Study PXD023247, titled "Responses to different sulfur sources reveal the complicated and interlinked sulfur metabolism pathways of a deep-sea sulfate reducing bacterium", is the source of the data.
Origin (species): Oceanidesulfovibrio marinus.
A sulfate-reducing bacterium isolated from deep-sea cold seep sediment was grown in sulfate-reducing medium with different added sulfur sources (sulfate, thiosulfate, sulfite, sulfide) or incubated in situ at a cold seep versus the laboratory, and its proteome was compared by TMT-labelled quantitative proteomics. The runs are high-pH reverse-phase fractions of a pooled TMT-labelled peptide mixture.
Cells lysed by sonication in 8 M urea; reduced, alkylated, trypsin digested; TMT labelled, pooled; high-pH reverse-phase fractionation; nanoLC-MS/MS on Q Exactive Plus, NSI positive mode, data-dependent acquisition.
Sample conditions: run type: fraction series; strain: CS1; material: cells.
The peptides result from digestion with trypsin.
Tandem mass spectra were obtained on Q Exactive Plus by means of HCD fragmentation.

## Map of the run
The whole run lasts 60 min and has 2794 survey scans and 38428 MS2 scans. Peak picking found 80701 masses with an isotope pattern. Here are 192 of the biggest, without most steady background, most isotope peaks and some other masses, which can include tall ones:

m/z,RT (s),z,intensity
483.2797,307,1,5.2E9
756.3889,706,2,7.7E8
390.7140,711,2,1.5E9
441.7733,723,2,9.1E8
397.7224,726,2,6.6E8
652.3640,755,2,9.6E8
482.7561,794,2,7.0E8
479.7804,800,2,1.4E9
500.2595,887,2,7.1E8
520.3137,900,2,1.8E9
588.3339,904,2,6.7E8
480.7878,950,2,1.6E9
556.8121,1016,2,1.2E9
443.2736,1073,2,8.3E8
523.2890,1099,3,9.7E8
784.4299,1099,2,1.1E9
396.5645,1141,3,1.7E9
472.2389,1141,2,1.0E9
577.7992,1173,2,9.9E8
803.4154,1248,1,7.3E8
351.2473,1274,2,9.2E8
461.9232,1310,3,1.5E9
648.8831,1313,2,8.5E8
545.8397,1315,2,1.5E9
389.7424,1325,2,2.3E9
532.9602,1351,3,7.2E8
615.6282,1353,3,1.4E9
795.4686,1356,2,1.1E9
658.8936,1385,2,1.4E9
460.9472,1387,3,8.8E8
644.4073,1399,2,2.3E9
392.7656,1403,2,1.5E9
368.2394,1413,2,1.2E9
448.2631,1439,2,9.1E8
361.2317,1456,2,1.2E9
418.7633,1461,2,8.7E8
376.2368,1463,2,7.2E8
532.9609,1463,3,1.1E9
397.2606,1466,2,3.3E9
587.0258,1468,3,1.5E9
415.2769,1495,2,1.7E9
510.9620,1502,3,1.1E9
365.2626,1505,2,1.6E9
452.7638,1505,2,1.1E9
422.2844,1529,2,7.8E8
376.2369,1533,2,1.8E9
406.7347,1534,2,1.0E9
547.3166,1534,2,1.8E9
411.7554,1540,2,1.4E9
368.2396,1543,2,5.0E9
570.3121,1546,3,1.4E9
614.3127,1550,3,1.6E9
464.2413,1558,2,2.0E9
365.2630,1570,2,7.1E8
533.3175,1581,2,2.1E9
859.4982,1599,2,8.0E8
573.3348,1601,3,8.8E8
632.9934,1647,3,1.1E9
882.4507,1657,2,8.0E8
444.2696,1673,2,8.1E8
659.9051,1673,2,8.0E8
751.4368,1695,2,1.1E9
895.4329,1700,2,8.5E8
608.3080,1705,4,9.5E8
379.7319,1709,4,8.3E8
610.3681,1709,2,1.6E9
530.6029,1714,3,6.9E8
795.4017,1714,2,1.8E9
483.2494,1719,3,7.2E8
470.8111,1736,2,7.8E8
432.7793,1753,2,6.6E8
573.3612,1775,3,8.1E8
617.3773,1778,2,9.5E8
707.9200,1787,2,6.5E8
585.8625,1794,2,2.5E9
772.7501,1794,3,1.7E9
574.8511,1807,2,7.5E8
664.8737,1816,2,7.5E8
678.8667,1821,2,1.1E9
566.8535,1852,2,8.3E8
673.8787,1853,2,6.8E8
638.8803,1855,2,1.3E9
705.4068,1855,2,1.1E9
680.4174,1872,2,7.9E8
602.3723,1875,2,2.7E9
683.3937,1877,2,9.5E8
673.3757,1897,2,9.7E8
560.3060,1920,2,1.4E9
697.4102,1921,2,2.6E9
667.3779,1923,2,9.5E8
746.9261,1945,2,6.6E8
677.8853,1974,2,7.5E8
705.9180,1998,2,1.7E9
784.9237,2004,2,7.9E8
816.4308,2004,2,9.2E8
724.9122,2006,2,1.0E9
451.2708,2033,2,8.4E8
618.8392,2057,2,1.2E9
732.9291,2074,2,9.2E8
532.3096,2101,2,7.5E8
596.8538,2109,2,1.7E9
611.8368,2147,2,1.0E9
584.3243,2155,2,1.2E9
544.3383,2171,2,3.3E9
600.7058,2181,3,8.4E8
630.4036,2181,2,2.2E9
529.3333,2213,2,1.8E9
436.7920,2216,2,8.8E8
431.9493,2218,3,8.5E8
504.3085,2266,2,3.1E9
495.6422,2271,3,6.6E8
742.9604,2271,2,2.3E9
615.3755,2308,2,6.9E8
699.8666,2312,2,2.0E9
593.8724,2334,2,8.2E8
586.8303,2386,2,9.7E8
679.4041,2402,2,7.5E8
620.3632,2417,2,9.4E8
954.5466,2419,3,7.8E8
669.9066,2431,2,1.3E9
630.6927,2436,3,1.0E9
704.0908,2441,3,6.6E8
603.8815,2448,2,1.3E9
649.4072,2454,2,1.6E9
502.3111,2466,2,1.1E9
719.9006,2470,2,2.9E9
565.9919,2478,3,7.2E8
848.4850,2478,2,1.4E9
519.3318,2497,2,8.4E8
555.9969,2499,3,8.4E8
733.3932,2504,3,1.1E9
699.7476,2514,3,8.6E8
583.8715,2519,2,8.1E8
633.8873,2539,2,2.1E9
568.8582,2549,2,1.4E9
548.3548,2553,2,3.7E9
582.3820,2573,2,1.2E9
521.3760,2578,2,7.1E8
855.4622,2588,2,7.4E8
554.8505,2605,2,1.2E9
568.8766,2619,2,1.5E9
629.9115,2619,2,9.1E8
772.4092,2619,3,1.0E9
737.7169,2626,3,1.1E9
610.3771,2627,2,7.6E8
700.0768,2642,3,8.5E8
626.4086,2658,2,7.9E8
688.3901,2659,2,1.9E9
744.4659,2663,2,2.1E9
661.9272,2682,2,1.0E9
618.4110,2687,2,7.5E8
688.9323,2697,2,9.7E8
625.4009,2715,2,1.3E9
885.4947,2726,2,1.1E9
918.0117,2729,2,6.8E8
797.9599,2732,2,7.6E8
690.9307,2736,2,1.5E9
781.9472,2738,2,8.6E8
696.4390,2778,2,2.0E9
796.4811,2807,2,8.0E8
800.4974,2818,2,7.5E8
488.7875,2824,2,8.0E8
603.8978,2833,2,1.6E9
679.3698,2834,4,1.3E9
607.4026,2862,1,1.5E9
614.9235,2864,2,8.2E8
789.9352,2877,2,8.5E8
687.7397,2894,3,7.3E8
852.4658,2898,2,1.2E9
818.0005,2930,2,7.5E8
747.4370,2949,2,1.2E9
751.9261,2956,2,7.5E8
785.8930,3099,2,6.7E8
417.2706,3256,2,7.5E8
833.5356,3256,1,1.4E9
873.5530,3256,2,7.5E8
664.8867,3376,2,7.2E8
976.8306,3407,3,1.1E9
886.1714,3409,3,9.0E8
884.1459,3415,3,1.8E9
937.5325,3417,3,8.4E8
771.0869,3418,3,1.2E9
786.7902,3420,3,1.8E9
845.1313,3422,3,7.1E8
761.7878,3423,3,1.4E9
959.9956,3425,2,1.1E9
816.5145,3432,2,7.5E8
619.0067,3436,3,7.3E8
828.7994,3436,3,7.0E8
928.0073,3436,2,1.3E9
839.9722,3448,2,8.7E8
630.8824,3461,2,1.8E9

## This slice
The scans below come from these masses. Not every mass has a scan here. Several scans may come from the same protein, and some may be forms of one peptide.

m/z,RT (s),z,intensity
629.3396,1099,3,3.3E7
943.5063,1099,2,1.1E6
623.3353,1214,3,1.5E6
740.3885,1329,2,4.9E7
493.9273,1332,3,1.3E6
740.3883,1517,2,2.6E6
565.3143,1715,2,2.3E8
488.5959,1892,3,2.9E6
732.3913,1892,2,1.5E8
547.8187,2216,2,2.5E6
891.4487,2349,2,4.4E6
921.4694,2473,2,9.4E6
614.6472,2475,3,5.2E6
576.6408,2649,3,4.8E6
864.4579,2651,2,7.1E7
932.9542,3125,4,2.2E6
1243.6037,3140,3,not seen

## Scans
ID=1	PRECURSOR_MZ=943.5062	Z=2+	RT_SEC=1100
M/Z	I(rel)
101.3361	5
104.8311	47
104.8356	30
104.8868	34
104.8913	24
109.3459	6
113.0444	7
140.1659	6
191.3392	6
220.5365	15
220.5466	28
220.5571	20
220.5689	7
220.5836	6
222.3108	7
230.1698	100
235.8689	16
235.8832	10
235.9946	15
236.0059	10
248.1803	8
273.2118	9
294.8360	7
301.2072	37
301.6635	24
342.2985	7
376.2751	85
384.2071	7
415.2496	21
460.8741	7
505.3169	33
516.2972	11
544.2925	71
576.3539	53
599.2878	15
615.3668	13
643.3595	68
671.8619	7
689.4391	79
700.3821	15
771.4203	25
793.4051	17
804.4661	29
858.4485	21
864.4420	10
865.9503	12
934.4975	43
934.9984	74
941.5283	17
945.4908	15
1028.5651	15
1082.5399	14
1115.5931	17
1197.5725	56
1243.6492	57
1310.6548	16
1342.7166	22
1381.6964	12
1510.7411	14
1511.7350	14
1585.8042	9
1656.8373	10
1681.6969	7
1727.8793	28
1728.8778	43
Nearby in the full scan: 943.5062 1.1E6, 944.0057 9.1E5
Peaks accounted for:
- 376.28: y1 +K(tmt)
- 505.32: y2 +E
- 576.35: y3 +A
- 689.44: y4 +I
- 804.47: y5 +D
- 941.53: y6 +H
- 1028.57: y7 +S
- 1115.59: y8 +S
- 1243.65: y10 +GA
- 1342.72: y11 +V
- 671.86: y11²⁺
- 1585.80: y13 +NE
- 793.41: y13²⁺
- 301.21: b1 +(tmt)-A
- 415.25: b2 +N
- 544.29: b3 +E
- 643.36: b4 +V
- 700.38: b5 +G
- 771.42: b6 +A
- 858.45: b7 +S
- 945.49: b8 +S
- 1082.54: b9 +H
- 1197.57: b10 +D
- 599.29: b10²⁺
- 1310.65: b11 +I
- 1381.70: b12 +A
- 1510.74: b13 +E
- 273.21: a1
- 516.30: a3
- 615.37: a4
- 934.50: precursor-H2O²⁺
- 935.00: precursor-NH3²⁺
- 230.17: cleaved tag
- 1511.74: b13 isotope
Suggested sequence: (tmt)-ANEVGASSHDIAEK(tmt)
Est. probability: 99%
Source protein: Cysteine--tRNA ligase (cysS, A0ABX6NER0)

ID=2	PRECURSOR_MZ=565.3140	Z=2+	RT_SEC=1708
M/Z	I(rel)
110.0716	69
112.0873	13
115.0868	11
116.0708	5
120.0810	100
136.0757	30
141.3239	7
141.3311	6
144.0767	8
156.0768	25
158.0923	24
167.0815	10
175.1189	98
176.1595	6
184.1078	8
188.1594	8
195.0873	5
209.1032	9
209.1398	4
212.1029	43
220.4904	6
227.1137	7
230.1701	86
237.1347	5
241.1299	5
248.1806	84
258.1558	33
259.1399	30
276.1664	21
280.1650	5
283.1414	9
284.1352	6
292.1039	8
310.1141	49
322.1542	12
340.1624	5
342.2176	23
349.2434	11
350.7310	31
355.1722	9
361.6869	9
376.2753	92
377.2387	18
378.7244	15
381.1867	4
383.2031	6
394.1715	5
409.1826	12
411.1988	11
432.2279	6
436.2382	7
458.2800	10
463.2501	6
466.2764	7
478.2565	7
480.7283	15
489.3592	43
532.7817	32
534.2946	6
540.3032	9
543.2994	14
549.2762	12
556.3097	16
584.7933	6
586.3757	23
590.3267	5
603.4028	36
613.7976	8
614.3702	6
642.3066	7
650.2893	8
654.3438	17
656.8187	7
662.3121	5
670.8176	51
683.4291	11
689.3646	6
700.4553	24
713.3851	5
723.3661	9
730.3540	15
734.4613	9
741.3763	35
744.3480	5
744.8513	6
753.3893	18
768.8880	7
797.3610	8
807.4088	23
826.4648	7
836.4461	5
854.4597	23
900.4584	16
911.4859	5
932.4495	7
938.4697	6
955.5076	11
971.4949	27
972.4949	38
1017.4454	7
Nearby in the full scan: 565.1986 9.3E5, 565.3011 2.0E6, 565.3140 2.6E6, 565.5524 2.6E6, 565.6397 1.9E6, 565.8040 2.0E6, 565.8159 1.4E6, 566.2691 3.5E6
Peaks accounted for:
- 175.12: y1 +R
- 276.17: y2 +T
- 590.33: y5 +NSL
- 753.39: y6 +Y
- 377.24: b1 +(tmt)-F
- 540.30: b2 +Y
- 654.34: b3 +N
- 741.38: b4 +S
- 854.46: b5 +L
- 955.51: b6 +T
- 158.09: y1-NH3
- 258.16: y2-H2O
- 259.14: y2-NH3
- 723.37: b4-H2O
- 836.45: b5-H2O
- 349.24: a1
- 713.39: a4
- 826.46: a5
- 556.31: precursor-H2O²⁺
- 112.09: immonium R-NH3
- 120.08: immonium F
- 136.08: immonium Y
- 230.17: cleaved tag
Suggested sequence: (tmt)-FYNSLTR
Est. probability: 99%
Source protein: Cysteine--tRNA ligase (cysS, A0ABX6NER0)

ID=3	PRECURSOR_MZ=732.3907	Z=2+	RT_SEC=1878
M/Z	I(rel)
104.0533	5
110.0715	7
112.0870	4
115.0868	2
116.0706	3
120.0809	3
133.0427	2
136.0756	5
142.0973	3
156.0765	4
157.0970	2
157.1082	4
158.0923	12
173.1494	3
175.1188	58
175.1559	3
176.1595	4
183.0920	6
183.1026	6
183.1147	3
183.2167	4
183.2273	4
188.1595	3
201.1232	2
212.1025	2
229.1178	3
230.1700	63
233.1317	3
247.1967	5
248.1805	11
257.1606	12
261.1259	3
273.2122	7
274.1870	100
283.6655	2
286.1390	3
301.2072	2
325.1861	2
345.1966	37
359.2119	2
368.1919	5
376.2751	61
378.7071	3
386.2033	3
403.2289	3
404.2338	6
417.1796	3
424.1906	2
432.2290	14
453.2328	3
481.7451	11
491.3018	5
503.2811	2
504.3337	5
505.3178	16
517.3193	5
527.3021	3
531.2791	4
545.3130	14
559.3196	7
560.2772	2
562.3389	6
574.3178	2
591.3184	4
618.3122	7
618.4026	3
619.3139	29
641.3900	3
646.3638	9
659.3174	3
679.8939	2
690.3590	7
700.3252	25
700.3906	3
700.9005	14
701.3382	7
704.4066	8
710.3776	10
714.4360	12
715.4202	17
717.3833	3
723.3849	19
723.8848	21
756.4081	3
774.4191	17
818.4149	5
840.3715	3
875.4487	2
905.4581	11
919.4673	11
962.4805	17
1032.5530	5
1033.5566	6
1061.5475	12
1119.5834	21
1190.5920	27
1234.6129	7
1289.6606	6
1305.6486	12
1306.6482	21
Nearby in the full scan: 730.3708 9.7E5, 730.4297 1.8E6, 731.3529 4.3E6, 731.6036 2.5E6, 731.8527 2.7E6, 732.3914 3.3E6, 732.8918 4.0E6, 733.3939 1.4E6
Peaks accounted for:
- 175.12: y1 +R
- 274.19: y2 +V
- 403.23: y3 +E
- 559.32: y5 +GV
- 690.36: y6 +M
- 818.41: y7 +Q
- 919.47: y8 +T
- 1032.55: y9 +L
- 1119.58: y10 +S
- 345.20: b1 +(tmt)-D
- 432.23: b2 +S
- 545.31: b3 +L
- 646.36: b4 +T
- 774.42: b5 +Q
- 905.46: b6 +M
- 962.48: b7 +G
- 1061.55: b8 +V
- 1190.59: b9 +E
- 1289.66: b10 +V
- 157.11: y1-H2O
- 158.09: y1-NH3
- 257.16: y2-NH3
- 386.20: y3-NH3
- 527.30: b3-H2O
- 756.41: b5-H2O
- 404.23: a2
- 517.32: a3
- 1033.56: a8
- 723.38: precursor-H2O²⁺
- 157.10: internal GV
- 183.11: internal SL-H2O
- 201.12: internal SL
- 229.12: internal VE
- 286.14: internal GVE
- 417.18: internal MGVE
- 104.05: immonium M
- 112.09: immonium R-NH3
- 230.17: cleaved tag
- 723.88: precursor-H2O²⁺ isotope
Suggested sequence: (tmt)-DSLTQMGVEVR
Est. probability: 99%
Source protein: Cysteine--tRNA ligase (cysS, A0ABX6NER0)

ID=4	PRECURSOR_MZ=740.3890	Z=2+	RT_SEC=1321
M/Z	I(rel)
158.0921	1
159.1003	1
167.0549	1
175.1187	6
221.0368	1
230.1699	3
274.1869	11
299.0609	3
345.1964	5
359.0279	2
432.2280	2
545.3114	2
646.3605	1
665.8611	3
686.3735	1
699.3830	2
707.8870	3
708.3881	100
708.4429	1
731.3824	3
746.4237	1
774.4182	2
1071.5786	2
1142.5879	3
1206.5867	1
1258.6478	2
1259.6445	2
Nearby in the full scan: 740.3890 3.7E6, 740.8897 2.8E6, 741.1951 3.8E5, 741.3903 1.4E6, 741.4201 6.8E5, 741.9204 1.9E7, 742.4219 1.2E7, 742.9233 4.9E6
Relative to scan 3, the neutral mass is about 16.00 Da heavier. Shared peaks include that scan's b1, b2, b3, b4, b5, y1 and y2. Moved by the same mass: scan 3's b9 to 1206.59.
Peaks accounted for:
- 175.12: y1 +R
- 274.19: y2 +V
- 345.20: b1 +(tmt)-D
- 432.23: b2 +S
- 545.31: b3 +L
- 646.36: b4 +T
- 774.42: b5 +Q
- 1206.59: b9
- 158.09: y1-NH3
- 1071.58: y10-CH4SO
- 1142.59: b9-CH4SO
- 746.42: a5
- 708.39: precursor-CH4SO²⁺
- 731.38: precursor-H2O²⁺
- 230.17: cleaved tag
Suggested sequence: (tmt)-DSLTQM(ox)GVEVR
Est. probability: 99%
Source protein: Cysteine--tRNA ligase (cysS, A0ABX6NER0)

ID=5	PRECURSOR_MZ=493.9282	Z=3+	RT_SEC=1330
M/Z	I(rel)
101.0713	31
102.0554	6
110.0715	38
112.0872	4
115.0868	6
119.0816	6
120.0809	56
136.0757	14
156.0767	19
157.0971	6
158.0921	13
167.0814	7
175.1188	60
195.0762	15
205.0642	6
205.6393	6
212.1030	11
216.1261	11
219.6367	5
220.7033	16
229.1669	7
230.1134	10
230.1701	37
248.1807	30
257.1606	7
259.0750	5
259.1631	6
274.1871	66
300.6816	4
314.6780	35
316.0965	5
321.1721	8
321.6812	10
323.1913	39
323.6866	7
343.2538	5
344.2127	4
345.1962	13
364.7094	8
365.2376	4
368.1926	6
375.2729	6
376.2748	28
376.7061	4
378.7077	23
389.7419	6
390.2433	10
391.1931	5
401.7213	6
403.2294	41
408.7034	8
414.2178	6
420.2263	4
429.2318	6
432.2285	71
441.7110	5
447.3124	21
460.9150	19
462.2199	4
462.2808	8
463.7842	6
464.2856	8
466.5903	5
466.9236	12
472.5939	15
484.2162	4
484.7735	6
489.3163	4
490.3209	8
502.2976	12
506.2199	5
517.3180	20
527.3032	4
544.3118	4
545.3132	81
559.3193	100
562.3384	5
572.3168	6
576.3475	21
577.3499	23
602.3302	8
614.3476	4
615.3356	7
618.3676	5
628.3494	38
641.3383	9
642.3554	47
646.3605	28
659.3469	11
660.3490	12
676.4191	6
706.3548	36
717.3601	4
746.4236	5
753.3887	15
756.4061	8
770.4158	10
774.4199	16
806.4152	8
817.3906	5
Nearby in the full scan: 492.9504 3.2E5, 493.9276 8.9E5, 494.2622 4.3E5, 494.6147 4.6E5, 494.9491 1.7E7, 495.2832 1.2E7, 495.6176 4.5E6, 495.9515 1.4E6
The same neutral mass as scan 4, in a different charge state and at about the same time. The peaks in common include scan 4's b1, b2, b3, b4, b5, y1 and y2.
Peaks accounted for:
- 175.12: y1 +R
- 274.19: y2 +V
- 403.23: y3 +E
- 502.30: y4 +V
- 559.32: y5 +G
- 706.35: y6 +M(ox)
- 345.20: b1 +(tmt)-D
- 432.23: b2 +S
- 545.31: b3 +L
- 646.36: b4 +T
- 774.42: b5 +Q
- 158.09: y1-NH3
- 257.16: y2-NH3
- 642.36: y6-CH4SO
- 770.42: y7-CH4SO
- 817.39: y7-NH3
- 408.70: y7-H2O²⁺
- 414.22: b2-H2O
- 527.30: b3-H2O
- 628.35: b4-H2O
- 756.41: b5-H2O
- 517.32: a3
- 618.37: a4
- 746.42: a5
- 472.59: precursor-CH4SO³⁺
- 157.10: internal GV
- 205.06: internal M(ox)G
- 212.10: internal TQ-H2O
- 230.11: internal TQ
- 101.07: immonium Q
- 102.06: immonium E
- 112.09: immonium R-NH3
- 230.17: cleaved tag
Suggested sequence: (tmt)-DSLTQM(ox)GVEVR
Est. probability: 99%
Source protein: Cysteine--tRNA ligase (cysS, A0ABX6NER0)

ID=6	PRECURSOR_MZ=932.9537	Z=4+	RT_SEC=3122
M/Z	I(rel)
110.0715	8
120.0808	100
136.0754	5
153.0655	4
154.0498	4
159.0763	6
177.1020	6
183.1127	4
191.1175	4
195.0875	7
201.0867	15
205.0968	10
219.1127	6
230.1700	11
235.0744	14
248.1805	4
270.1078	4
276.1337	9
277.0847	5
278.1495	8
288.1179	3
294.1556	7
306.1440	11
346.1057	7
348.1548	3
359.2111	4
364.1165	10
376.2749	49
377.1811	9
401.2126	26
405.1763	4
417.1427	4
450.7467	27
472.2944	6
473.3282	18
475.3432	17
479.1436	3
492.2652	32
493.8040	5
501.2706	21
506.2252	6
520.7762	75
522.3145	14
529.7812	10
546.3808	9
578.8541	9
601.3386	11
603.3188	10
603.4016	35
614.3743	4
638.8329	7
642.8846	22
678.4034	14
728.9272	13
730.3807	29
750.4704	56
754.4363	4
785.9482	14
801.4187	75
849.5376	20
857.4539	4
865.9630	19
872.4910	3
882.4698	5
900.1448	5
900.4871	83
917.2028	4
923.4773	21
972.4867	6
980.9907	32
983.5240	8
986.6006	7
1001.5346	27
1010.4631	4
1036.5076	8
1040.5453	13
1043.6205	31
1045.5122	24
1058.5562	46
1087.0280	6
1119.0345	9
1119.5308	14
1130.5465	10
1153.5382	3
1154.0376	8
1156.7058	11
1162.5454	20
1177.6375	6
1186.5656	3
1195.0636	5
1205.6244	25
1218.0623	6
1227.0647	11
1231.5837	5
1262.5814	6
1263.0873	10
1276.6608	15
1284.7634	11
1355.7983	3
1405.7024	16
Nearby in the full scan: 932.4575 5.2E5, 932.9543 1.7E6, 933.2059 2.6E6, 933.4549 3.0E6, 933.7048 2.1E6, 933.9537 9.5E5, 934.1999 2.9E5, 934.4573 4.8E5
Peaks accounted for:
- 376.27: y1 +K(tmt)
- 475.34: y2 +V
- 546.38: y3 +A
- 603.40: y4 +G
- 750.47: y5 +F
- 849.54: y6 +V
- 986.60: y7 +H
- 493.80: y7²⁺
- 1043.62: y8 +G
- 522.31: y8²⁺
- 1156.71: y9 +I
- 578.85: y9²⁺
- 614.37: y10²⁺ +A
- 1284.76: y11 +G
- 642.88: y11²⁺
- 1355.80: y12 +A
- 678.40: y12²⁺
- 728.93: y13²⁺ +T
- 785.95: y14²⁺ +N
- 865.96: y15²⁺ +C(cam)
- 923.48: y16²⁺ +D
- 980.99: y17²⁺ +D
- 1045.51: y18²⁺ +E
- 1119.03: y19²⁺ +M(ox)
- 1162.55: y20²⁺ +S
- 1227.06: y21²⁺ +E
- 1262.58: y22²⁺ +A
- 359.21: b1 +(tmt)-E
- 472.29: b2 +L
- 601.34: b3 +E
- 730.38: b4 +E
- 801.42: b5 +A
- 900.49: b6 +V
- 1001.53: b7 +T
- 1058.56: b8 +G
- 1205.62: b9 +F
- 1276.66: b10 +A
- 1405.70: b11 +E
- 857.45: y15-NH3²⁺
- 1036.51: y18-H2O²⁺
- 1087.03: y19-CH4SO²⁺
- 1130.55: y20-CH4SO²⁺
- 1153.54: y20-H2O²⁺
- 1154.04: y20-NH3²⁺
- 1195.06: y21-CH4SO²⁺
- 1218.06: y21-H2O²⁺
- 882.47: b6-H2O
- 983.52: b7-H2O
- 1040.55: b8-H2O
- 872.49: a6
- 1177.64: a9
- 159.08: internal TG
- 177.10: internal GF-CO
- 191.12: internal FA-CO
- 195.09: internal GH
- 201.09: internal EA
- 205.10: internal GF
- 219.11: internal FA
- 235.07: internal SM(ox)
- 270.11: internal AES-H2O
- 276.13: internal GFA
- 277.08: internal M(ox)E
- 288.12: internal AES
- 294.16: internal GHV
- 306.14: internal TGF
- 346.11: internal ESM(ox)-H2O
- 348.15: internal FAE
- 364.12: internal ESM(ox)
- 377.18: internal TGFA
- 405.18: internal GFAE
- 479.14: internal SM(ox)ED
- 110.07: immonium H
- 120.08: immonium F
- 230.17: cleaved tag
- 1119.53: y19²⁺ isotope
- 1263.09: y22²⁺ isotope
Suggested sequence: (tmt)-ELEEAVTGFAESM(ox)EDDC(cam)NTAGAIGHVFGAVK(tmt)
Est. probability: 99%
Source protein: Cysteine--tRNA ligase (cysS, A0ABX6NER0)

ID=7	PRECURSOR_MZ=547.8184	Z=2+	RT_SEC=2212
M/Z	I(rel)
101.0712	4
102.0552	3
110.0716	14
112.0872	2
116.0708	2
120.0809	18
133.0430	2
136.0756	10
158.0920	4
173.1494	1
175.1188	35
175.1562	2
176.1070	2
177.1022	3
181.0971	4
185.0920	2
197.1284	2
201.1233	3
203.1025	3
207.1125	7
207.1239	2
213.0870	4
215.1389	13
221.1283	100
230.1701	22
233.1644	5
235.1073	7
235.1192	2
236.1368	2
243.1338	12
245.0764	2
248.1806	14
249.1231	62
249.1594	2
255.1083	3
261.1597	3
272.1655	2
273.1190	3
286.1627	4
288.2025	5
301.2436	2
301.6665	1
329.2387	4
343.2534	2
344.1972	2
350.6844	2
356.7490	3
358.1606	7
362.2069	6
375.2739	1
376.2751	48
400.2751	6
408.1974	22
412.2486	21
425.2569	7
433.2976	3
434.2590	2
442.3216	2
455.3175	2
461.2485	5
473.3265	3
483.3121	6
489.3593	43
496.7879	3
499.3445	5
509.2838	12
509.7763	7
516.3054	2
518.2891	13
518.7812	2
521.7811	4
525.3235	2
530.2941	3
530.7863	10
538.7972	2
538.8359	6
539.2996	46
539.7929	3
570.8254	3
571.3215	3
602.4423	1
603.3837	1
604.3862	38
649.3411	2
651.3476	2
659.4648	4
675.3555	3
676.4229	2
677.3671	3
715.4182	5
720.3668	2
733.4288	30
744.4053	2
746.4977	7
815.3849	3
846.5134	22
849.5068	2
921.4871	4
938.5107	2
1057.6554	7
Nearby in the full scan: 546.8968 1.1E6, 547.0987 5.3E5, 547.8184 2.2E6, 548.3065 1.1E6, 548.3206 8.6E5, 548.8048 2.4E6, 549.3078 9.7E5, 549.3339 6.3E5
Peaks accounted for:
- 376.28: y1 +K(tmt)
- 489.36: y2 +L
- 604.39: y3 +D
- 733.43: y4 +E
- 846.51: y5 +L
- 249.12: b2 +TF
- 362.21: b3 +L
- 715.42: y4-H2O
- 344.20: b3-H2O
- 221.13: a2
- 539.30: precursor-NH3²⁺
- 215.14: internal LE-CO
- 233.16: internal FL-CO
- 243.13: internal LE
- 245.08: internal ED
- 261.16: internal FL
- 358.16: internal LED
- 102.06: immonium E
- 120.08: immonium F
- 230.17: cleaved tag
Suggested sequence: TFLEDLK(tmt)
Est. probability: 95%
Source protein: Cysteine--tRNA ligase (cysS, A0ABX6NER0)

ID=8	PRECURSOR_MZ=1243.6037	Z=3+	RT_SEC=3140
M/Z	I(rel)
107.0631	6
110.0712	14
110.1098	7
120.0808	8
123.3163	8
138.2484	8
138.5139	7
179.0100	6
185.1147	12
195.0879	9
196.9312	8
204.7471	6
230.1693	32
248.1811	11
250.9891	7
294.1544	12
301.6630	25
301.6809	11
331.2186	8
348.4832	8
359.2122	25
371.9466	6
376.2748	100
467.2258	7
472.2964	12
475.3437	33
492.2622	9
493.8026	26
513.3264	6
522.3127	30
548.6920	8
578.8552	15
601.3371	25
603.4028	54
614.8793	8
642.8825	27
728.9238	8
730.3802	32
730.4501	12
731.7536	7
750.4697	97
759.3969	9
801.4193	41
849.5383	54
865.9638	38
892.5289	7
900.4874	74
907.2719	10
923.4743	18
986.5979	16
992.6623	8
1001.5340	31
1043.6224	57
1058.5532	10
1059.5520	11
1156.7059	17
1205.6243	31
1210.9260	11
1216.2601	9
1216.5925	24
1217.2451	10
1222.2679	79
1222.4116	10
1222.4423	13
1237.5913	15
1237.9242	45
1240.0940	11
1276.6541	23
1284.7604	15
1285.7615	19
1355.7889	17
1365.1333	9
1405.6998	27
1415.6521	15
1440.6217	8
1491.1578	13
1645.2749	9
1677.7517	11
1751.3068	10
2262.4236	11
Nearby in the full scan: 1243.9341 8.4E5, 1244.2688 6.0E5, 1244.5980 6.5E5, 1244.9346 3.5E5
Same neutral mass as scan 6, in a different charge state and at about the same time. The peaks in common include that scan's y9, y9²⁺, y11, y11²⁺, y12, y13²⁺, y15²⁺ and y16²⁺.
Peaks accounted for:
- 376.27: y1 +K(tmt)
- 475.34: y2 +V
- 603.40: y4 +GA
- 750.47: y5 +F
- 849.54: y6 +V
- 986.60: y7 +H
- 493.80: y7²⁺
- 1043.62: y8 +G
- 522.31: y8²⁺
- 1156.71: y9 +I
- 578.86: y9²⁺
- 1284.76: y11 +GA
- 642.88: y11²⁺
- 1355.79: y12 +A
- 728.92: y13²⁺ +T
- 865.96: y15²⁺ +C(cam)N
- 923.47: y16²⁺ +D
- 359.21: b1 +(tmt)-E
- 472.30: b2 +L
- 601.34: b3 +E
- 730.38: b4 +E
- 801.42: b5 +A
- 900.49: b6 +V
- 1001.53: b7 +T
- 1058.55: b8 +G
- 1205.62: b9 +F
- 1276.65: b10 +A
- 1405.70: b11 +E
- 1440.62: b25²⁺
- 331.22: a1
- 1222.27: precursor-CH4SO³⁺
- 1237.59: precursor-H2O³⁺
- 1237.92: precursor-NH3³⁺
- 195.09: internal GH
- 294.15: internal GHV
- 110.07: immonium H
- 120.08: immonium F
- 230.17: cleaved tag
- 1059.55: b8 isotope
- 1285.76: y11 isotope
Suggested sequence: (tmt)-ELEEAVTGFAESM(ox)EDDC(cam)NTAGAIGHVFGAVK(tmt)
Est. probability: 99%
Source protein: Cysteine--tRNA ligase (cysS, A0ABX6NER0)

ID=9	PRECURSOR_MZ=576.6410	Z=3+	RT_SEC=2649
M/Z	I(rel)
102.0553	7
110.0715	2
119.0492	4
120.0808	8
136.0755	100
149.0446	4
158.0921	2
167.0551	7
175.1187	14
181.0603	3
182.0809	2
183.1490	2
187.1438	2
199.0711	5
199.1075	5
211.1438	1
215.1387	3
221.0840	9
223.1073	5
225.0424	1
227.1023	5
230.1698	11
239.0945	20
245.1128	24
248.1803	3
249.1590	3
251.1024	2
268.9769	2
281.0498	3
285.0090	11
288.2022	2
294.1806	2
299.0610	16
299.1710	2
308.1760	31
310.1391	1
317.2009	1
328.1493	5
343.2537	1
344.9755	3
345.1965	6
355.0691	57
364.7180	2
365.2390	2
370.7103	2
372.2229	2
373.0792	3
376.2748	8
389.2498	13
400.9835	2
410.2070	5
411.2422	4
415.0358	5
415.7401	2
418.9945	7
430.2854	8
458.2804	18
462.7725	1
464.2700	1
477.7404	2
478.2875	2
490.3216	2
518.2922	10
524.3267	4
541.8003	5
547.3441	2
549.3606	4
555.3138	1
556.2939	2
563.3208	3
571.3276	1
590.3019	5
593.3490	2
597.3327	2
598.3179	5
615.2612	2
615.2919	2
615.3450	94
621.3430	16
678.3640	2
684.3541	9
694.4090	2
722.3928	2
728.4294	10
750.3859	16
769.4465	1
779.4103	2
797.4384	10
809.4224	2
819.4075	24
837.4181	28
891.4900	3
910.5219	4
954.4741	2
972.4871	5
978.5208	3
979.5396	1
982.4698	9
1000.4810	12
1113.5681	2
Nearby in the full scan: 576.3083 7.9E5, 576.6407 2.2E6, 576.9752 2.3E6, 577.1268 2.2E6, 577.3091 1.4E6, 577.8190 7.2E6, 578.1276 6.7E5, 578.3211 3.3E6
Peaks accounted for:
- 175.12: y1 +R
- 288.20: y2 +L
- 389.25: y3 +T
- 518.29: y4 +E
- 615.35: y5 +P
- 308.18: y5²⁺
- 728.43: y6 +L
- 364.72: y6²⁺
- 891.49: y7 +Y
- 978.52: y8 +S
- 345.20: b1 +(tmt)-D
- 458.28: b2 +I
- 621.34: b3 +Y
- 750.39: b4 +E
- 837.42: b5 +S
- 1000.48: b6 +Y
- 1113.57: b7 +L
- 158.09: y1-NH3
- 372.22: y3-NH3
- 597.33: y5-H2O
- 598.32: y5-NH3
- 299.17: y5-H2O²⁺
- 819.41: b5-H2O
- 982.47: b6-H2O
- 317.20: a1
- 430.29: a2
- 593.35: a3
- 722.39: a4
- 809.42: a5
- 972.49: a6
- 183.15: internal LP-CO
- 187.14: internal TL-CO
- 199.11: internal PE-CO
- 211.14: internal LP
- 215.14: internal TL
- 223.11: internal SY-CO
- 227.10: internal PE
- 251.10: internal SY
- 310.14: internal PET-H2O
- 328.15: internal PET
- 102.06: immonium E
- 136.08: immonium Y
- 230.17: cleaved tag
Suggested sequence: (tmt)-DIYESYLPETLR
Est. probability: 99%
Source protein: Cysteine--tRNA ligase (cysS, A0ABX6NER0)

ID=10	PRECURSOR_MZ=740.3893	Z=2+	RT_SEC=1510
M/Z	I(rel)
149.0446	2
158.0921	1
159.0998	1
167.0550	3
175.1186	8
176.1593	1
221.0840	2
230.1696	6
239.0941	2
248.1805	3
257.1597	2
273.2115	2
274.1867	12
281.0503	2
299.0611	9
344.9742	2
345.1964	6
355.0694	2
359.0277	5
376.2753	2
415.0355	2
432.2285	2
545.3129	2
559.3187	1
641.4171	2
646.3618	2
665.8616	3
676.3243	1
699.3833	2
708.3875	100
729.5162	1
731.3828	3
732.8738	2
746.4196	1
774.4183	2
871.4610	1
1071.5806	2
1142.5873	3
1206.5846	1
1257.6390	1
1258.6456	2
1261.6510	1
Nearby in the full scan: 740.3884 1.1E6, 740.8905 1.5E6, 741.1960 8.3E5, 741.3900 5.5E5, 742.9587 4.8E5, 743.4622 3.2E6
Same precursor as scan 4, but 3 min later. The peaks in common include that scan's b1, b2, b3, b4, b5, b9, y1 and y2.
Peaks accounted for:
- 175.12: y1 +R
- 274.19: y2 +V
- 559.32: y5 +GVE
- 345.20: b1 +(tmt)-D
- 432.23: b2 +S
- 545.31: b3 +L
- 646.36: b4 +T
- 774.42: b5 +Q
- 1206.58: b9
- 158.09: y1-NH3
- 257.16: y2-NH3
- 871.46: y8-CH4SO
- 1071.58: y10-CH4SO
- 1142.59: b9-CH4SO
- 746.42: a5
- 708.39: precursor-CH4SO²⁺
- 731.38: precursor-H2O²⁺
- 230.17: cleaved tag
Suggested sequence: (tmt)-DSLTQM(ox)GVEVR
Est. probability: 99%
Source protein: Cysteine--tRNA ligase (cysS, A0ABX6NER0)

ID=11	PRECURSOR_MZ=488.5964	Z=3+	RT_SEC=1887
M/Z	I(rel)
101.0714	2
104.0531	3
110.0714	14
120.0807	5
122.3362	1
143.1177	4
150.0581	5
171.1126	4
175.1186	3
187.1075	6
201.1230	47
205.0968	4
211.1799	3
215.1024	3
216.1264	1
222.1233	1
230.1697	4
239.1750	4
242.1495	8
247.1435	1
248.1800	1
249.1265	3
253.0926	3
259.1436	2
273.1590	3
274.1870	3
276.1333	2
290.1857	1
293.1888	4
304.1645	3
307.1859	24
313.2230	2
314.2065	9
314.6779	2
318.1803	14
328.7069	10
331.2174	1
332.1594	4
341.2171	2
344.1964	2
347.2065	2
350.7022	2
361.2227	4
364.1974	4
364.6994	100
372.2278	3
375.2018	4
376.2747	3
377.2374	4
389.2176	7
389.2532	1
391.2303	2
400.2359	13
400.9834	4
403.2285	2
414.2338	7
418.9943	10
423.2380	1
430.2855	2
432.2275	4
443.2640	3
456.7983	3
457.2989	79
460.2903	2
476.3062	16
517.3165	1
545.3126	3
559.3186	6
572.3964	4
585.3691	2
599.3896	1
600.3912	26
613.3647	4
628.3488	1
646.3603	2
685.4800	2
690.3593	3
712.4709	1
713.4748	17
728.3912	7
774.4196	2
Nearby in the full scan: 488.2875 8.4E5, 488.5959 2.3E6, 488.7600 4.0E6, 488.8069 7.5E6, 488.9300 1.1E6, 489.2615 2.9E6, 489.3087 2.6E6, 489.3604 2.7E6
The same neutral mass as scan 3, in a different charge state and at about the same time. Shared peaks include that scan's b3, b4, b5, y1, y2, y3, y5 and y6.
Peaks accounted for:
- 175.12: y1 +R
- 274.19: y2 +V
- 403.23: y3 +E
- 559.32: y5 +GV
- 690.36: y6 +M
- 432.23: b2 +(tmt)-DS
- 545.31: b3 +L
- 646.36: b4 +T
- 774.42: b5 +Q
- 628.35: b4-H2O
- 517.32: a3
- 101.07: immonium Q
- 104.05: immonium M
- 230.17: cleaved tag
Suggested sequence: (tmt)-DSLTQMGVEVR
Est. probability: 90%
Source protein: Cysteine--tRNA ligase (cysS, A0ABX6NER0)

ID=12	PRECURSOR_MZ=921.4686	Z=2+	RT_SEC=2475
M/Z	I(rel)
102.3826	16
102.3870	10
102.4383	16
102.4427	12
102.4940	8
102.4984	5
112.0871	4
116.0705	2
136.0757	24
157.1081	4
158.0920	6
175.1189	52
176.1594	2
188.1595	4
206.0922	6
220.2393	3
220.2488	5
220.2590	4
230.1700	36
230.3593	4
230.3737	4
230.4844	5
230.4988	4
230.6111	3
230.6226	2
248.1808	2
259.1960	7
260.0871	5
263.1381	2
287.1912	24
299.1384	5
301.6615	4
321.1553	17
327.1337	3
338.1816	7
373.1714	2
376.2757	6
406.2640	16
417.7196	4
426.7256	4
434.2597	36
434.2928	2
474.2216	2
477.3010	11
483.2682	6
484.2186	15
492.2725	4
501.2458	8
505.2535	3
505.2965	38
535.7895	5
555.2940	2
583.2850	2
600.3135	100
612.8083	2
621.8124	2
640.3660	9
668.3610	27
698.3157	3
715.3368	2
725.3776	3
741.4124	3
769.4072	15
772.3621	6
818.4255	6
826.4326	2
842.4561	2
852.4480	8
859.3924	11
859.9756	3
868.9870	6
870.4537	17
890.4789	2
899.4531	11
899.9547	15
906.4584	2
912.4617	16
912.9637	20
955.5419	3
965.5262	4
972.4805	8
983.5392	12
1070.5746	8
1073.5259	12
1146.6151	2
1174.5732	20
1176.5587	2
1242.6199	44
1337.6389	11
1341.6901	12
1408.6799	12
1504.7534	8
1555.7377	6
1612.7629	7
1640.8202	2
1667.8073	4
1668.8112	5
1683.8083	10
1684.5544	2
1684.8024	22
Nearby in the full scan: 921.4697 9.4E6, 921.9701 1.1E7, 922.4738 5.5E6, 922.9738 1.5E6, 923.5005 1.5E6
Peaks accounted for:
- 175.12: y1 +R
- 338.18: y2 +Y
- 501.25: y3 +Y
- 600.31: y4 +V
- 715.34: y5 +D
- 772.36: y6 +G
- 859.39: y7 +S
- 972.48: y8 +L
- 1073.53: y9 +T
- 1174.57: y10 +T
- 1337.64: y11 +Y
- 1408.68: y12 +A
- 1555.74: y13 +F
- 287.19: b1 +(tmt)-G
- 434.26: b2 +F
- 505.30: b3 +A
- 668.36: b4 +Y
- 769.41: b5 +T
- 870.45: b6 +T
- 983.54: b7 +L
- 1070.57: b8 +S
- 1242.62: b10 +GD
- 1341.69: b11 +V
- 1504.75: b12 +Y
- 1667.81: b13 +Y
- 157.11: y1-H2O
- 158.09: y1-NH3
- 321.16: y2-NH3
- 484.22: y3-NH3
- 583.29: y4-NH3
- 698.32: y5-NH3
- 852.45: b6-H2O
- 965.53: b7-H2O
- 259.20: a1
- 406.26: a2
- 477.30: a3
- 640.37: a4
- 741.41: a5
- 842.46: a6
- 955.54: a7
- 912.46: precursor-H2O²⁺
- 260.09: internal SGD
- 263.14: internal VY
- 299.14: internal YY-CO
- 327.13: internal YY
- 373.17: internal LSGD
- 112.09: immonium R-NH3
- 136.08: immonium Y
- 230.17: cleaved tag
- 912.96: precursor-H2O²⁺ isotope
- 1668.81: b13 isotope
Suggested sequence: (tmt)-GFAYTTLSGDVYYR
Est. probability: 99%
Source protein: Cysteine--tRNA ligase (cysS, A0ABX6NER0)

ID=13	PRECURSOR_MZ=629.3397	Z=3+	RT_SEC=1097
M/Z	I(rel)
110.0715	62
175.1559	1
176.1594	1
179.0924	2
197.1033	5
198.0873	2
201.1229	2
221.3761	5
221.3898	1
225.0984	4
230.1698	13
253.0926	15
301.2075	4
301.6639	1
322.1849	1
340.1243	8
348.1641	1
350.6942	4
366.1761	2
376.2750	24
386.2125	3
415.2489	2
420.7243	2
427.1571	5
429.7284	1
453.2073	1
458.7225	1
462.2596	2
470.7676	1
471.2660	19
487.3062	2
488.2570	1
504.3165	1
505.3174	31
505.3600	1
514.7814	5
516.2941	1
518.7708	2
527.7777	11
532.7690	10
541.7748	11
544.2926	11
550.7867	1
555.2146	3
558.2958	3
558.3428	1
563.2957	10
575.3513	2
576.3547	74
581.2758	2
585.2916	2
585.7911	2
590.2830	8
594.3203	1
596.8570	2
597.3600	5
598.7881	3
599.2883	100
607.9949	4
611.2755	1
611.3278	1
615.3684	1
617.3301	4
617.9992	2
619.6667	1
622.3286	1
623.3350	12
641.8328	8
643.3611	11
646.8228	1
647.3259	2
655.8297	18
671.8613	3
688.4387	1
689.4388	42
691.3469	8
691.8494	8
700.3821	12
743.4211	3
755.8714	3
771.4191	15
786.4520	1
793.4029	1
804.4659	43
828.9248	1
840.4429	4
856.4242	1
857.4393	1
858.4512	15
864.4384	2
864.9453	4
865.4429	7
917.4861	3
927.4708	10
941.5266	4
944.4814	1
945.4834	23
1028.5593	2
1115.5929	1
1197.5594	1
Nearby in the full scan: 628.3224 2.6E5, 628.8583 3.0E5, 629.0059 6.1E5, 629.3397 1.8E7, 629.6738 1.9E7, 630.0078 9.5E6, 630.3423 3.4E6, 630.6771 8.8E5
The same neutral mass as scan 1, at another charge and at about the same time. Shared peaks include scan 1's y3, y4, y5, y6, y7, y8, y11²⁺ and y13²⁺.
Peaks accounted for:
- 376.28: y1 +K(tmt)
- 505.32: y2 +E
- 576.35: y3 +A
- 689.44: y4 +I
- 804.47: y5 +D
- 941.53: y6 +H
- 471.27: y6²⁺
- 1028.56: y7 +S
- 514.78: y7²⁺
- 1115.59: y8 +S
- 558.30: y8²⁺
- 622.33: y10²⁺ +GA
- 671.86: y11²⁺ +V
- 793.40: y13²⁺ +NE
- 301.21: b1 +(tmt)-A
- 415.25: b2 +N
- 544.29: b3 +E
- 643.36: b4 +V
- 700.38: b5 +G
- 771.42: b6 +A
- 858.45: b7 +S
- 945.48: b8 +S
- 541.77: b9²⁺ +H
- 1197.56: b10 +D
- 599.29: b10²⁺
- 655.83: b11²⁺ +I
- 691.35: b12²⁺ +A
- 755.87: b13²⁺ +E
- 487.31: y2-H2O
- 558.34: y3-H2O
- 786.45: y5-H2O
- 462.26: y6-H2O²⁺
- 840.44: b7-H2O
- 927.47: b8-H2O
- 532.77: b9-H2O²⁺
- 590.28: b10-H2O²⁺
- 646.82: b11-H2O²⁺
- 516.29: a3
- 615.37: a4
- 743.42: a6
- 917.49: a8
- 623.34: precursor-H2O³⁺
- 197.10: internal SH-CO
- 225.10: internal SH
- 253.09: internal HD
- 340.12: internal SHD
- 366.18: internal HDI
- 427.16: internal SSHD
- 453.21: internal SHDI
- 110.07: immonium H
- 230.17: cleaved tag
- 647.33: b11-H2O²⁺ isotope
- 691.85: b12²⁺ isotope
Suggested sequence: (tmt)-ANEVGASSHDIAEK(tmt)
Est. probability: 99%
Source protein: Cysteine--tRNA ligase (cysS, A0ABX6NER0)

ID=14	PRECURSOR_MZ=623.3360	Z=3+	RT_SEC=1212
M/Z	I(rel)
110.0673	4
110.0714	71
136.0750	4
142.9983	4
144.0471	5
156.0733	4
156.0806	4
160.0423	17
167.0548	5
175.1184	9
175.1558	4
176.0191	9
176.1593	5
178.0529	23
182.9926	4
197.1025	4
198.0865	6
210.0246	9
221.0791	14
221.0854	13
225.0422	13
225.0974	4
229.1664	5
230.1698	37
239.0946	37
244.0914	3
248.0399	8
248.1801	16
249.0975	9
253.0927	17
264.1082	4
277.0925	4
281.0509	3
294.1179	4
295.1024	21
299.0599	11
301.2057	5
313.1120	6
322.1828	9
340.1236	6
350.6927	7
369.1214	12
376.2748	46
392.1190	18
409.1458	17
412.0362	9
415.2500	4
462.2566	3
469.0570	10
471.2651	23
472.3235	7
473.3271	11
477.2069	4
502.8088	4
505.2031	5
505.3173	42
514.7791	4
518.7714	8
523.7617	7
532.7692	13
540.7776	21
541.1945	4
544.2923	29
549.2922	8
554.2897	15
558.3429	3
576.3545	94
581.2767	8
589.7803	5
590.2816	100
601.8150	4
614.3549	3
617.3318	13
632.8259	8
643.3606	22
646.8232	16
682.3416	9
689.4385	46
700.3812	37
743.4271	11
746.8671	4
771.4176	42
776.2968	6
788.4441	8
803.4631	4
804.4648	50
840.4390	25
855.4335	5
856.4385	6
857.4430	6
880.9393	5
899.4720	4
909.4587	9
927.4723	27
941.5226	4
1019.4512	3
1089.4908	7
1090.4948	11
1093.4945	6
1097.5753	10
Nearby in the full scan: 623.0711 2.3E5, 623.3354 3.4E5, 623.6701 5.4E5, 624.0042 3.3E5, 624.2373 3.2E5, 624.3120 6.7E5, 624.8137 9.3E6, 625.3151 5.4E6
Relative to scan 13, this peptide measures about 18.01 Da lighter. The peaks in common include that scan's y1, y2, y3, y4, y5, y6, y6²⁺ and y7²⁺. Shifted by that mass, divided by the ion's charge: that scan's b7 to 840.44, b8 to 927.47, b9²⁺ to 532.77, b10²⁺ to 590.28, b11²⁺ to 646.82.
Peaks accounted for:
- 376.27: y1 +K(tmt)
- 505.32: y2 +E
- 576.35: y3 +A
- 689.44: y4 +I
- 804.46: y5 +D
- 941.52: y6 +H
- 471.27: y6²⁺
- 514.78: y7²⁺ +S
- 1097.58: y8 +S(-h2o)
- 549.29: y8²⁺
- 301.21: b1 +(tmt)-A
- 415.25: b2 +N
- 544.29: b3 +E
- 643.36: b4 +V
- 700.38: b5 +G
- 771.42: b6 +A
- 840.44: b7 +S(-h2o)
- 927.47: b8 +S
- 532.77: b9²⁺ +H
- 590.28: b10²⁺ +D
- 646.82: b11²⁺ +I
- 682.34: b12²⁺ +A
- 746.87: b13²⁺ +E
- 558.34: y3-H2O
- 462.26: y6-H2O²⁺
- 540.78: y8-NH3²⁺
- 909.46: b8-H2O
- 523.76: b9-H2O²⁺
- 581.28: b10-H2O²⁺
- 743.43: a6
- 899.47: a8
- 617.33: precursor-H2O³⁺
- 197.10: internal SH-CO
- 198.09: internal GAS(-h2o)
- 225.10: internal SH
- 244.09: internal NE
- 253.09: internal HD
- 294.12: internal S(-h2o)SH
- 340.12: internal SHD
- 409.15: internal S(-h2o)SHD
- 110.07: immonium H
- 230.17: cleaved tag
Suggested sequence: (tmt)-ANEVGAS(-h2o)SHDIAEK(tmt)
Est. probability: 85%
Next best: (tmt)-ANEVGASS(-h2o)HDIAEK(tmt) 5%
Source protein: Cysteine--tRNA ligase (cysS, A0ABX6NER0)

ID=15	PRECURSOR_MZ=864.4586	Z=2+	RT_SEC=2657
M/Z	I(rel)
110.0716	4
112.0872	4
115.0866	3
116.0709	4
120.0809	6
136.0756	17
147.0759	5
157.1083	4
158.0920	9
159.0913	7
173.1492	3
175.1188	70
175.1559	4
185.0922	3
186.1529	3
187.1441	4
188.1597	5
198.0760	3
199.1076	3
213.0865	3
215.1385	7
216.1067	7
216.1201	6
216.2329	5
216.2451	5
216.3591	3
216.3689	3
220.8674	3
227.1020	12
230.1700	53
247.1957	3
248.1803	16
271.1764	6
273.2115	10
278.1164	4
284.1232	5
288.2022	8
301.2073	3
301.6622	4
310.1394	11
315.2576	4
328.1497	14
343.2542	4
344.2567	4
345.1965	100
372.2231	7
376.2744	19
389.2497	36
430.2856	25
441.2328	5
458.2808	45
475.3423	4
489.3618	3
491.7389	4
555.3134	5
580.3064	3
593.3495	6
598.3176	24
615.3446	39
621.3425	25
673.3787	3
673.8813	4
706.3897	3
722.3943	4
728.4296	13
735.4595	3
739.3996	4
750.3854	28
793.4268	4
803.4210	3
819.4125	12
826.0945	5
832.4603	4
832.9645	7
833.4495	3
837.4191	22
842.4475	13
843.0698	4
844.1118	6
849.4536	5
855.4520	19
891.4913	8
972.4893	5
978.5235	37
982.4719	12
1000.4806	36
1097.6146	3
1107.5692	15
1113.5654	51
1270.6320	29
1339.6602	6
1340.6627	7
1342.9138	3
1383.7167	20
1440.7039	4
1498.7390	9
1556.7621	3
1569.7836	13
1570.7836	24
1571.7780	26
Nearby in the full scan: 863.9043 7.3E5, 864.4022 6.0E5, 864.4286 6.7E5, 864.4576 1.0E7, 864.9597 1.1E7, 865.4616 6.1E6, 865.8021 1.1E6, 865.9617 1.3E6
The same neutral mass as scan 9, at another charge and at about the same time. Shared peaks include scan 9's b7, y1, y2, y3, y5, y6, y7 and y8.
Peaks accounted for:
- 175.12: y1 +R
- 288.20: y2 +L
- 389.25: y3 +T
- 615.34: y5 +PE
- 728.43: y6 +L
- 891.49: y7 +Y
- 978.52: y8 +S
- 1107.57: y9 +E
- 1270.63: y10 +Y
- 1383.72: y11 +I
- 345.20: b1 +(tmt)-D
- 458.28: b2 +I
- 621.34: b3 +Y
- 750.39: b4 +E
- 837.42: b5 +S
- 1000.48: b6 +Y
- 1113.57: b7 +L
- 1339.66: b9 +PE
- 1440.70: b10 +T
- 157.11: y1-H2O
- 158.09: y1-NH3
- 271.18: y2-NH3
- 372.22: y3-NH3
- 598.32: y5-NH3
- 819.41: b5-H2O
- 982.47: b6-H2O
- 430.29: a2
- 593.35: a3
- 722.39: a4
- 972.49: a6
- 855.45: precursor-H2O²⁺
- 187.14: internal TL-CO
- 199.11: internal PE-CO
- 215.14: internal TL
- 227.10: internal PE
- 310.14: internal PET-H2O
- 328.15: internal PET
- 441.23: internal LPET
- 112.09: immonium R-NH3
- 136.08: immonium Y
- 230.17: cleaved tag
- 1340.66: b9 isotope
Suggested sequence: (tmt)-DIYESYLPETLR
Est. probability: 99%
Source protein: Cysteine--tRNA ligase (cysS, A0ABX6NER0)

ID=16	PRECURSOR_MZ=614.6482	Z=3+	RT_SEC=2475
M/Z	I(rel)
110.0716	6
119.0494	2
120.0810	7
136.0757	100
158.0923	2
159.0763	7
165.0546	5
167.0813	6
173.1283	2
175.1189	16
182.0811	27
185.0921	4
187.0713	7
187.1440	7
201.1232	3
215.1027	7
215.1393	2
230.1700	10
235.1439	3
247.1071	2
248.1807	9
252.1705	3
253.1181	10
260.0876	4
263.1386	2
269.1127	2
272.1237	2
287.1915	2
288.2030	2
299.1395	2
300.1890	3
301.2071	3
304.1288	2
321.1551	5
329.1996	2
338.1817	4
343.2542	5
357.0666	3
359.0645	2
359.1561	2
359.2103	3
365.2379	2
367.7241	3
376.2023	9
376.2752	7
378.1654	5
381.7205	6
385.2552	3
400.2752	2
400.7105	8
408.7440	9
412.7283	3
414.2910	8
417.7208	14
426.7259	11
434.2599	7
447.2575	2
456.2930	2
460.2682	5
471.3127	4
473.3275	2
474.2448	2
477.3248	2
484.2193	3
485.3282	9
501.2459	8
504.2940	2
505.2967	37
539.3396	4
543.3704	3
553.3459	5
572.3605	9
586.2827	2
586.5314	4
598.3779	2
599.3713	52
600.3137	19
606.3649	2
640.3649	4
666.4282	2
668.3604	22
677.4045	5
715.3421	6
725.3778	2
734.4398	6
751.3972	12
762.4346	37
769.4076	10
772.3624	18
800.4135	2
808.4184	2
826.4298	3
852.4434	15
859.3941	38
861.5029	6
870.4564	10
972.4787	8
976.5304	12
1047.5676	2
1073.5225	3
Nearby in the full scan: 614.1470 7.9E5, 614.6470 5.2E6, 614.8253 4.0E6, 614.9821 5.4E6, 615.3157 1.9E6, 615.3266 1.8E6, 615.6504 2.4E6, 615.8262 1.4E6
The same neutral mass as scan 12, in a different charge state and at about the same time. Shared peaks include scan 12's y2, y3, y4, y5, y6, y7, y8 and y9.
Peaks accounted for:
- 175.12: y1 +R
- 338.18: y2 +Y
- 501.25: y3 +Y
- 600.31: y4 +V
- 715.34: y5 +D
- 772.36: y6 +G
- 859.39: y7 +S
- 972.48: y8 +L
- 1073.52: y9 +T
- 287.19: b1 +(tmt)-G
- 434.26: b2 +F
- 505.30: b3 +A
- 668.36: b4 +Y
- 769.41: b5 +T
- 870.46: b6 +T
- 158.09: y1-NH3
- 321.16: y2-NH3
- 484.22: y3-NH3
- 751.40: b5-H2O
- 852.44: b6-H2O
- 640.36: a4
- 173.13: internal LS-CO
- 187.14: internal TL-CO
- 201.12: internal LS
- 215.10: internal DV
- 215.14: internal TL
- 235.14: internal VY-CO
- 260.09: internal SGD
- 263.14: internal VY
- 272.12: internal GDV
- 359.16: internal SGDV
- 378.17: internal DVY
- 120.08: immonium F
- 136.08: immonium Y
- 230.17: cleaved tag
Suggested sequence: (tmt)-GFAYTTLSGDVYYR
Est. probability: 99%
Source protein: Cysteine--tRNA ligase (cysS, A0ABX6NER0)

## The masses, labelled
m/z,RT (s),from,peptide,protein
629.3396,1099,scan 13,(tmt)-ANEVGASSHDIAEK(tmt),cysS
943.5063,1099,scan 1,(tmt)-ANEVGASSHDIAEK(tmt),cysS
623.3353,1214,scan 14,(tmt)-ANEVGAS(-h2o)SHDIAEK(tmt) (site uncertain),cysS
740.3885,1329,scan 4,(tmt)-DSLTQM(ox)GVEVR,cysS
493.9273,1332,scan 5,(tmt)-DSLTQM(ox)GVEVR,cysS
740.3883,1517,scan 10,(tmt)-DSLTQM(ox)GVEVR,cysS
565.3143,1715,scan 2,(tmt)-FYNSLTR,cysS
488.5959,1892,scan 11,(tmt)-DSLTQMGVEVR,cysS
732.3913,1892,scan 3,(tmt)-DSLTQMGVEVR,cysS
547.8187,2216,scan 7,TFLEDLK(tmt),cysS
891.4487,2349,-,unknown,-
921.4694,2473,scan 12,(tmt)-GFAYTTLSGDVYYR,cysS
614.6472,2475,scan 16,(tmt)-GFAYTTLSGDVYYR,cysS
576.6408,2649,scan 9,(tmt)-DIYESYLPETLR,cysS
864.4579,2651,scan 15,(tmt)-DIYESYLPETLR,cysS
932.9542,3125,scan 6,(tmt)-ELEEAVTGFAESM(ox)EDDC(cam)NTAGAIGHVFGAVK(tmt),cysS
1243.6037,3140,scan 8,(tmt)-ELEEAVTGFAESM(ox)EDDC(cam)NTAGAIGHVFGAVK(tmt),cysS

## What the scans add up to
- Scans 1, 2, 3, 4, 5, 6, 7, 8, 9, 10, 11, 12, 13, 14, 15 and 16: 7 peptides of Cysteine--tRNA ligase (cysS, A0ABX6NER0). These scans cover residues 3-9, 77-90, 131-144, 278-289, 346-376, 420-426 and 464-474 of its 485 residues.